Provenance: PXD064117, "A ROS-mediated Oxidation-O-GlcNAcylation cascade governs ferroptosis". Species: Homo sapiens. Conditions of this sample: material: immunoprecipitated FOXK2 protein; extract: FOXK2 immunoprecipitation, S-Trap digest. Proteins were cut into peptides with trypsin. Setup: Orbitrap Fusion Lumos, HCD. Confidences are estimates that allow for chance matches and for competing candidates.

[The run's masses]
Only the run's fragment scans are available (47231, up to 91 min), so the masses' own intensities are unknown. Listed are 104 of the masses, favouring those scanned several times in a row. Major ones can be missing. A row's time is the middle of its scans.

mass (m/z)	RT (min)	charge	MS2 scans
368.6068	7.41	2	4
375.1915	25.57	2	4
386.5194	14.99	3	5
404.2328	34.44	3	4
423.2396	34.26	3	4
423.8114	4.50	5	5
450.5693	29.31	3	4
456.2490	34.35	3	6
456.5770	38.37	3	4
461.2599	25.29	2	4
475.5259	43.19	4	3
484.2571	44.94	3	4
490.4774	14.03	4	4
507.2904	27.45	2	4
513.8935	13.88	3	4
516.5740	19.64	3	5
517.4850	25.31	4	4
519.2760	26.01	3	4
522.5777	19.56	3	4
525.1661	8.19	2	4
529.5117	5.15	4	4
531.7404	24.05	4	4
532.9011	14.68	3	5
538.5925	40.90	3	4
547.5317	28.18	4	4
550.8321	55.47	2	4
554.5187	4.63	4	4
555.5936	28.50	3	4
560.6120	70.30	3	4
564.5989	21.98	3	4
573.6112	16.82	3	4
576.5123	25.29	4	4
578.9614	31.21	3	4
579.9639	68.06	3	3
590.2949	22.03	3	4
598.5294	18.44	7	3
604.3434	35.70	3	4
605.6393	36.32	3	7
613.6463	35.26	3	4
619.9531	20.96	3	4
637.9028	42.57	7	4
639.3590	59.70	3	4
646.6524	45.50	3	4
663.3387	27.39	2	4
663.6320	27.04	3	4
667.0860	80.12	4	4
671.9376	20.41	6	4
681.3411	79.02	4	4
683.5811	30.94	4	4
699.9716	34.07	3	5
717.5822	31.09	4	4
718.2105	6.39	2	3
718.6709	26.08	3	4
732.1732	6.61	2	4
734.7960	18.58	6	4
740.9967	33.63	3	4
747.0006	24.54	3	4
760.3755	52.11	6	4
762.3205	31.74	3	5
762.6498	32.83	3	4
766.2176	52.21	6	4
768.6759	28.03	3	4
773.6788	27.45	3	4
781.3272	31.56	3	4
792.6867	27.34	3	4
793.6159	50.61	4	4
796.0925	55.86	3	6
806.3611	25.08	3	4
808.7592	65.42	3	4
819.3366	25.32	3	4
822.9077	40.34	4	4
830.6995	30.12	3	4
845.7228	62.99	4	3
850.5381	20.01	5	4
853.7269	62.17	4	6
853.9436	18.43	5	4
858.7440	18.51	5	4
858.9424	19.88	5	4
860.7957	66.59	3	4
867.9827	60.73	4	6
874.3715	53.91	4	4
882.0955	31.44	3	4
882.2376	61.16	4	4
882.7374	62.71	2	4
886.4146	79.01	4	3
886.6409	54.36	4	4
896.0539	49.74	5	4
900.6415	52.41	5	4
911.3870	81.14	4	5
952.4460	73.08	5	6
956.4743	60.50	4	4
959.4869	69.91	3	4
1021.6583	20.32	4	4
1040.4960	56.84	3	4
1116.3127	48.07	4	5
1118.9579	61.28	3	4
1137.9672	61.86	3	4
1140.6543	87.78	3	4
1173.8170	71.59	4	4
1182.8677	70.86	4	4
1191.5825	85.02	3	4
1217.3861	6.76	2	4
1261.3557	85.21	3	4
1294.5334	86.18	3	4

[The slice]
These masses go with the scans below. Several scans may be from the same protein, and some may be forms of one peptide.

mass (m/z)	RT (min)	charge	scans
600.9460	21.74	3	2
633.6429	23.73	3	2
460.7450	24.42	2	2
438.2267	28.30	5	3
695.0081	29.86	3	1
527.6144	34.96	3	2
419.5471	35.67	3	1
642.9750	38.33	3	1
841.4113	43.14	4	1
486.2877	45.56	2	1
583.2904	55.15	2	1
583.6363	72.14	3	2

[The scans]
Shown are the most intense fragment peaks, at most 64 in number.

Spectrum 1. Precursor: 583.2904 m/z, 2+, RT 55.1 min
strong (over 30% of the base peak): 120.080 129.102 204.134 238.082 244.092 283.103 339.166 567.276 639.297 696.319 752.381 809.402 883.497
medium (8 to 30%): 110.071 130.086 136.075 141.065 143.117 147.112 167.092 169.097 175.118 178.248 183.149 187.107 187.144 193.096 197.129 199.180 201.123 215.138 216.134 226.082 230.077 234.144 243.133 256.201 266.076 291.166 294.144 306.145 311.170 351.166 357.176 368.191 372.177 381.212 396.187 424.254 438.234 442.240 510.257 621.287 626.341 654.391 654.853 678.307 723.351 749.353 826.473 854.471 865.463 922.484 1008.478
Marked peaks:
147.112  y1
234.144  y2
381.212  y3
567.276  y4
696.319  y5
809.402  y6
922.484  y7
244.092  b2
357.176  b3
129.102  y1-H2O
130.086  y1-NH3
216.134  y2-H2O
678.307  y5-H2O
510.257  y8-NH3(2+)
226.082  b2-H2O
339.166  b3-H2O
120.080  imm F
Candidate peptides:
* ENILEE[Carbamidomethyl]FSK 0.50
* ENILE[Carbamidomethyl]EFSK 0.25
* anything else 0.25
The site of the modification is ambiguous.

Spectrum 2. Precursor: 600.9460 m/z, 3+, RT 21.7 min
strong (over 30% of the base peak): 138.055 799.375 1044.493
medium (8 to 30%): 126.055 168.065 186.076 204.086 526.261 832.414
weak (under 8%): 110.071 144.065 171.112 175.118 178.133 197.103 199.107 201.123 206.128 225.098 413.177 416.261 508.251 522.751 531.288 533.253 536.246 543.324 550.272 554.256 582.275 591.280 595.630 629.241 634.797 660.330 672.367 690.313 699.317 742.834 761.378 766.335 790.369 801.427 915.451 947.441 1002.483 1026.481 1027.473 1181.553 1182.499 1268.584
Marked peaks:
175.118  y1
416.261  y3
531.288  y4
660.330  y5
761.378  y6
832.414  y7
947.441  y8
1044.493  y9
522.751  y9(2+)
1181.553  y10
591.280  y10(2+)
1268.584  y11
634.797  y11(2+)
699.317  y12(2+)
742.834  y13(2+)
201.123  b2
554.256  b5
766.335  b7
1182.499  b11
1026.481  y9-H2O
1027.473  y9-NH3
582.275  y10-H2O(2+)
690.313  y12-H2O(2+)
536.246  b5-H2O
526.261  a5
138.055  oxonium HexNAc fragment
144.065  oxonium HexNAc fragment
168.065  oxonium HexNAc-2H2O
186.076  oxonium HexNAc-H2O
204.086  oxonium HexNAc
533.253  Y0(3+)
799.375  Y0(2+)
197.103  int. SH-CO
225.098  int. SH
629.241  int. PDATED
110.071  imm H
Candidate peptides:
* LSESHPDATEDLQR and O-linked sugar of composition HexNAc1 (+203.079 Da), position not fixed by the fragments 0.90

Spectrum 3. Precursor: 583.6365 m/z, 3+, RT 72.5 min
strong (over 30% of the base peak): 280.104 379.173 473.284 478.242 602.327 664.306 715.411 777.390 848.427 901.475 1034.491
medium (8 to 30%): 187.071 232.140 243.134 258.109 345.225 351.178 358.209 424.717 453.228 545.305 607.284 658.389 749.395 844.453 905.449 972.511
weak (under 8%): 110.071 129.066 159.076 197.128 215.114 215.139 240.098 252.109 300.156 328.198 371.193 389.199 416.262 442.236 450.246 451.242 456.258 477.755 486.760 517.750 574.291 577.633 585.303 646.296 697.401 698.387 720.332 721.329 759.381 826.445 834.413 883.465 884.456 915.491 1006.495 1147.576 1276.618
Marked peaks: no assignments
Candidate peptides: no peptide assigned

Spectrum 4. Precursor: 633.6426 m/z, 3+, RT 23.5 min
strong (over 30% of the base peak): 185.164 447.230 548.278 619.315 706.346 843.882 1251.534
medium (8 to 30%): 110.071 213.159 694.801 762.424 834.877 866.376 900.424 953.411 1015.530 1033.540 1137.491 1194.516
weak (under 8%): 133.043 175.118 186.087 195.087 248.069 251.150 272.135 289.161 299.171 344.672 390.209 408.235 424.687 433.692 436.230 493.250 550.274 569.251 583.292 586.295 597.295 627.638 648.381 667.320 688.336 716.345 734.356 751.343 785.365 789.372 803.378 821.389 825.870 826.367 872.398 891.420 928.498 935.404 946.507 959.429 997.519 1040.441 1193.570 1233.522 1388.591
Marked peaks:
175.118  y1
289.161  y2
390.209  y3
447.230  y4
548.278  y5
619.315  y6
706.346  y7
866.376  y8
433.692  y8(2+)
953.411  y9
1040.441  y10
1137.491  y11
569.251  y11(2+)
1194.516  y12
1251.534  y13
1388.591  y14
694.801  y14(2+)
751.343  y15(2+)
843.882  y17(2+)
900.424  y18(2+)
213.159  b2
648.381  b6
762.424  b8
946.507  b10
1033.540  b11
1193.570  b12
272.135  y2-NH3
688.336  y7-H2O
344.672  y7-H2O(2+)
424.687  y8-H2O(2+)
935.404  y9-H2O
1233.522  y13-H2O
834.877  y17-H2O(2+)
891.420  y18-H2O(2+)
928.498  b10-H2O
1015.530  b11-H2O
667.320  b14-H2O(2+)
185.164  a2
627.638  parent-H2O(3+)
186.087  int. GQ
195.087  int. HG
248.069  int. SC[Carbamidomethyl]
251.150  int. LH
299.171  int. LGQ
436.230  int. GQLH
110.071  imm H
133.043  imm C(cam)
Candidate peptides:
* VLGQLHGGPSSC[Carbamidomethyl]SATGTNR 0.99

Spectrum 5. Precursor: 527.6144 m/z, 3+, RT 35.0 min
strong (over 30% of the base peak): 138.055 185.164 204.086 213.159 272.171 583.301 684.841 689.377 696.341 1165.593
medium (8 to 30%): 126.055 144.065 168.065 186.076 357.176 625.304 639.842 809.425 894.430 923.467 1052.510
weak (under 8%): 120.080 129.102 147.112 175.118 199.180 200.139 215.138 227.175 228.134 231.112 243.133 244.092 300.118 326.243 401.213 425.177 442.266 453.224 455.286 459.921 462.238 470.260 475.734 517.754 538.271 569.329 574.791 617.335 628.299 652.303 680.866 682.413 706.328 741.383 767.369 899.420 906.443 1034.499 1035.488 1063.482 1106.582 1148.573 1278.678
Marked peaks:
175.118  y1
272.171  y2
401.213  y3
538.271  y4
625.304  y5
696.341  y6
809.425  y7
923.467  y8
462.238  y8(2+)
1052.510  y9
1165.593  y10
583.301  y10(2+)
1278.678  y11
639.842  y11(2+)
213.159  b2
326.243  b3
455.286  b4
569.329  b5
682.413  b6
1106.582  b10
906.443  y8-NH3
1034.499  y9-H2O
1035.488  y9-NH3
517.754  y9-H2O(2+)
1148.573  y10-NH3
574.791  y10-NH3(2+)
185.164  a2
138.055  oxonium HexNAc fragment
144.065  oxonium HexNAc fragment
168.065  oxonium HexNAc-2H2O
186.076  oxonium HexNAc-H2O
204.086  oxonium HexNAc
459.921  Y0(3+)
689.377  Y0(2+)
199.180  int. IL-CO
200.139  int. NI-CO
215.138  int. LE-CO
227.175  int. IL
228.134  int. NI
243.133  int. LE
244.092  int. EN
357.176  int. LEN
425.177  int. ASHE
470.260  int. ILEN
Candidate peptides:
* VILENIAS[Glycan:O-HexNAc1]HEPR 0.90

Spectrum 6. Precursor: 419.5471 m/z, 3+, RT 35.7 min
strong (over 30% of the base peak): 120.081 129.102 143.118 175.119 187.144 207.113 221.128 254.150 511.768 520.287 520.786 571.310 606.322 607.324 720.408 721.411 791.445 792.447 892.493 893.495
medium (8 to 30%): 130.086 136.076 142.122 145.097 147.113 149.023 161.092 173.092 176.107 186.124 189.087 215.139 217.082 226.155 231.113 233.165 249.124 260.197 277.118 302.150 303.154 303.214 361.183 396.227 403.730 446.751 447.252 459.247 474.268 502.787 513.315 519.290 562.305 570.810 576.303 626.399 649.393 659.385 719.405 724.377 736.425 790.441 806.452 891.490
Marked peaks:
175.119  y1
361.183  y2
474.268  y3
659.385  y5
806.452  y6
403.730  y6(2+)
511.768  y8(2+)
459.247  y7-H2O(2+)
207.113  a2
120.081  imm F
Candidate peptides:
* SFSEFGKLE[Carbamidomethyl]R 0.90

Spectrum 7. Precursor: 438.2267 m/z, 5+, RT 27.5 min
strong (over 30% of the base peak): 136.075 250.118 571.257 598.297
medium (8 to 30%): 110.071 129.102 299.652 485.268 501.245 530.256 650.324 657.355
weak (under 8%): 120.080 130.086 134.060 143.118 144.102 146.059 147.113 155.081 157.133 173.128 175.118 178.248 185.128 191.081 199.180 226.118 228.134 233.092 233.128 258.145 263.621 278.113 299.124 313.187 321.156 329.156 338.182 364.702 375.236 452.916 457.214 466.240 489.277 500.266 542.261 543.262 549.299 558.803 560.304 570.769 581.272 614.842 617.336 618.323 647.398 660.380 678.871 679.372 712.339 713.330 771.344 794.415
Marked peaks:
147.113  y1
560.304  y5
657.355  y6
794.415  y7
466.240  y8(2+)
614.842  y11(2+)
678.871  y13(2+)
452.916  y13(3+)
485.268  y14(3+)
329.156  b2
457.214  b3
571.257  b4
129.102  y1-H2O
130.086  y1-NH3
258.145  y2-H2O
549.299  y10-H2O(2+)
543.262  a4
226.118  int. PGA
313.187  int. GAIA
110.071  imm H
136.075  imm Y
Candidate peptides:
* [Carbamidomethyl]-RDQNYPGAIAIHHPNVAEK 0.55
* RD[Carbamidomethyl]QNYPGAIAIHHPNVAEK 0.20
* anything else 0.25
The site of the modification is ambiguous.

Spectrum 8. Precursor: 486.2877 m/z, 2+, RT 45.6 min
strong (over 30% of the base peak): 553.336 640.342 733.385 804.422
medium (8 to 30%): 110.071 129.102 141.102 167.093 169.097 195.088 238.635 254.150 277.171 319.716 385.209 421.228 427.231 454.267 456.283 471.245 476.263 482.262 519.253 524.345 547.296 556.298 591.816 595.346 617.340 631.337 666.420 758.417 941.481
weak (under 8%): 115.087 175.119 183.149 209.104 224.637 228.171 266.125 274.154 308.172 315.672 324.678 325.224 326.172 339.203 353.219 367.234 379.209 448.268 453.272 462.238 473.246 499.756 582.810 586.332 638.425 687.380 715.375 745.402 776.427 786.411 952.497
Marked peaks:
175.119  y1
324.678  y5(2+)
553.336  b5
666.420  b6
315.672  y5-H2O(2+)
421.228  y7-NH3(2+)
183.149  a2
638.425  a6
Candidate peptides:
* LPLQTIMR 0.50
* anything else 0.50

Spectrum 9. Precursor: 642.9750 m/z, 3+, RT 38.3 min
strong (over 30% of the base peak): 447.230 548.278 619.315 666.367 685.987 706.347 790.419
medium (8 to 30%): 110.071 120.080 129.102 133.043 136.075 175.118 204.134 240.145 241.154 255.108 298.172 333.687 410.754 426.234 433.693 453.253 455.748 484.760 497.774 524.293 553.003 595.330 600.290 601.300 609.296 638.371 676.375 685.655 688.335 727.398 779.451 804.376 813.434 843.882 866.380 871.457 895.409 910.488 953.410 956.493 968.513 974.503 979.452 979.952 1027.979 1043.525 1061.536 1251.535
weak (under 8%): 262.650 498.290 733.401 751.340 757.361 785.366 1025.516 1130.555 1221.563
Against scan 4, this peptide measures about 28.00 Da heavier. Recurring here: scan 4's y6, y7, y8, y8(2+), y9, y13, y15(2+) and y17(2+). Moved by the same mass: that scan's b2 to 241.154, b6 to 676.375, b8 to 790.419, b10 to 974.503, b11 to 1061.536.
Marked peaks:
175.118  y1
447.230  y4
548.278  y5
619.315  y6
706.347  y7
866.380  y8
433.693  y8(2+)
953.410  y9
1251.535  y13
751.340  y15(2+)
843.882  y17(2+)
241.154  b2
298.172  b3
426.234  b4
676.375  b6
733.401  b7
790.419  b8
974.503  b10
1061.536  b11
1221.563  b12
601.300  y6-H2O
688.335  y7-H2O
956.493  b10-H2O
1043.525  b11-H2O
110.071  imm H
133.043  imm C(cam)
Candidate peptides:
* [Formyl]-VLGQLHGGPSSC[Carbamidomethyl]SATGTNR 0.85
* anything else 0.15

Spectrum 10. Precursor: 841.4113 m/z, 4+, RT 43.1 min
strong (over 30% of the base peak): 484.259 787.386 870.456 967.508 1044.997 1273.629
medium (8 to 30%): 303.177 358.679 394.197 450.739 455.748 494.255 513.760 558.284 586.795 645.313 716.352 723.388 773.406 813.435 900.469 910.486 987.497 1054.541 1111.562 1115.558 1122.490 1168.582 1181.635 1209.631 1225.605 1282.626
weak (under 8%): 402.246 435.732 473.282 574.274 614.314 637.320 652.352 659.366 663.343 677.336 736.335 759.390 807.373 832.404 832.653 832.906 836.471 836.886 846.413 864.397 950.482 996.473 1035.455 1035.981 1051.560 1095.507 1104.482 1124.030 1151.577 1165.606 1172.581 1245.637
Marked peaks:
1273.629  y25(2+)
716.352  b6
358.679  b6(2+)
987.497  b9
494.255  b9(2+)
1115.558  b10
558.284  b10(2+)
1172.581  b11
586.795  b11(2+)
Candidate peptides:
* KLADQC[Carbamidomethyl]TGLQGFLVFHSFGGGTGSGFTSLLME 0.60
* anything else 0.40

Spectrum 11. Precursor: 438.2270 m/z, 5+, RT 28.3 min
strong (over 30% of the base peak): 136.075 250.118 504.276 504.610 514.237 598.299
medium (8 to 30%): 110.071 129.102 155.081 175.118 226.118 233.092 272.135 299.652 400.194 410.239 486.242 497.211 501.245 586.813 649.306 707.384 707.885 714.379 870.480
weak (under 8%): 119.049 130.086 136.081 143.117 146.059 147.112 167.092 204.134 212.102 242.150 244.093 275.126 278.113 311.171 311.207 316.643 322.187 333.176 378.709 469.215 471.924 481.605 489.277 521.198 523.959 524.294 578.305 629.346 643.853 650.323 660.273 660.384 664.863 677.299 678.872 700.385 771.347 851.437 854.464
Marked peaks:
147.112  y1
333.176  y2
167.092  y2(2+)
714.379  y6
851.437  y7
586.813  y10(2+)
678.872  y12(2+)
707.384  y13(2+)
471.924  y13(3+)
504.276  y14(3+)
272.135  b2
400.194  b3
514.237  b4
677.299  b5
129.102  y1-H2O
130.086  y1-NH3
486.242  y8-NH3(2+)
497.211  b4-NH3
660.273  b5-NH3
649.306  a5
155.081  int. PG
212.102  int. PN
226.118  int. PGA
242.150  int. GAI
244.093  int. DQ
250.118  int. NY-CO
275.126  int. HH
278.113  int. NY
311.171  int. PNV
322.187  int. AIH
410.239  int. PGAIA
521.198  int. DQNY
110.071  imm H
136.075  imm Y
504.610  y14(3+) M+1
707.885  y13(2+) M+1
Candidate peptides:
* RDQNYPGAIAIHHPNVAE[Carbamidomethyl]K 0.75
* anything else 0.25

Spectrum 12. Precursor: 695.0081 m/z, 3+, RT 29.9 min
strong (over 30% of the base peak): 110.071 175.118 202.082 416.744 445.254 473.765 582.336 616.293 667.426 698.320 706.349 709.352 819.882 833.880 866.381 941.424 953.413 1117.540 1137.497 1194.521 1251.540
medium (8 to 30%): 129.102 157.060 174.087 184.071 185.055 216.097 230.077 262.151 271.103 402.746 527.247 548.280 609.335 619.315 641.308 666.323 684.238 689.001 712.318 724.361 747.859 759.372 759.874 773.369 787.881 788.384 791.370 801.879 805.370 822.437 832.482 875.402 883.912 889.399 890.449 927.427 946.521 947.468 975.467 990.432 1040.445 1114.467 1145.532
Against scan 9, the neutral mass is about 156.10 Da heavier. The peaks in common include scan 9's y1, y5, y6, y7, y8, y9 and y13. Shifted by that mass: that scan's b4 to 582.336 (b5 here), b6 to 832.482 (b7 here), b8 to 946.521 (b9 here).
Marked peaks:
175.118  y1
548.280  y5
619.315  y6
706.349  y7
866.381  y8
953.413  y9
1040.445  y10
1137.497  y11
1194.521  y12
1251.540  y13
582.336  b5
832.482  b7
416.744  b7(2+)
445.254  b8(2+)
946.521  b9
473.765  b9(2+)
759.372  b15-H2O(2+)
689.001  parent-H2O(3+)
216.097  int. TN
110.071  imm H
759.874  b15-H2O(2+) M+1
Candidate peptides:
* [Formyl]-RVLGQLHGGPSSC[Carbamidomethyl]SATGTNR 0.75
* anything else 0.25

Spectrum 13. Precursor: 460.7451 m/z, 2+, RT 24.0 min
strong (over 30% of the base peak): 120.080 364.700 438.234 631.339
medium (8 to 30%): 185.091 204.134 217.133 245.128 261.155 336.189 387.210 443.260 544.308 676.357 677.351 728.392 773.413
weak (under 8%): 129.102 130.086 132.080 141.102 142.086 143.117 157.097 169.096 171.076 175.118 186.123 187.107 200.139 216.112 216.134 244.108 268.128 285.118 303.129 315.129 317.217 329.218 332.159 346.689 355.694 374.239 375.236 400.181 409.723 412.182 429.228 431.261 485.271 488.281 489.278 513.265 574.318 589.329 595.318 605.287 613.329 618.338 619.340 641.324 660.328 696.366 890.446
Marked peaks:
204.134  y1
660.328  y5
773.413  y6
387.210  y6(2+)
261.155  b2
374.239  b3
488.281  b4
186.123  y1-H2O
187.107  y1-NH3
120.080  imm F
Candidate peptides:
* FLLNNDK[Carbamidomethyl] 0.20
* FLLNND[Carbamidomethyl]K 0.15
* anything else 0.65
The site of the modification is ambiguous.

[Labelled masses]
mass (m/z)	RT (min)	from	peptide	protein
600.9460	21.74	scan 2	LSESHPDATEDLQR plus O-linked sugar of composition HexNAc1 (+203.079 Da), site not determined	SPTA1
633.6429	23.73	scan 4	VLGQLHGGPSSC[Carbamidomethyl]SATGTNR	Protease 1 (P15636) of Achromobacter lyticus, a contaminant
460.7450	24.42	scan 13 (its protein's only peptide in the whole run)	FLLNNDK[Carbamidomethyl] (only a guess)	AP1G1, if the peptide is right (rests on one peptide)
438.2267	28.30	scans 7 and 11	RDQNYPGAIAIHHPNVAE[Carbamidomethyl]K (uncertain)	Protease 1 (P15636) of Achromobacter lyticus, a contaminant, if the peptide is right
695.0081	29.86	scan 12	[Formyl]-RVLGQLHGGPSSC[Carbamidomethyl]SATGTNR (uncertain)	Protease 1 (P15636) of Achromobacter lyticus, a contaminant, if the peptide is right
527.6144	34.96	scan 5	VILENIAS[Glycan:O-HexNAc1]HEPR	SPTA1
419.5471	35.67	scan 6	SFSEFGKLE[Carbamidomethyl]R	HNRNPR
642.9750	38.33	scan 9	[Formyl]-VLGQLHGGPSSC[Carbamidomethyl]SATGTNR	Protease 1 (P15636) of Achromobacter lyticus, a contaminant
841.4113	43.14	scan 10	KLADQC[Carbamidomethyl]TGLQGFLVFHSFGGGTGSGFTSLLME (uncertain)	TUBA1B (or a close relative), if the peptide is right
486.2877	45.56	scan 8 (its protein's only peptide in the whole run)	LPLQTIMR (uncertain)	HID1, if the peptide is right (rests on one peptide)
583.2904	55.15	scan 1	ENILEE[Carbamidomethyl]FSK (only a guess)	HNRNPR, if the peptide is right
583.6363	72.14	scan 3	not assigned	-

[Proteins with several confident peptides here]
- Scans 2 and 5: 2 peptides of Spectrin alpha chain, erythrocytic 1 (SPTA1, P02549). These scans cover residues 837-848 and 1249-1262 of its 2419 residues.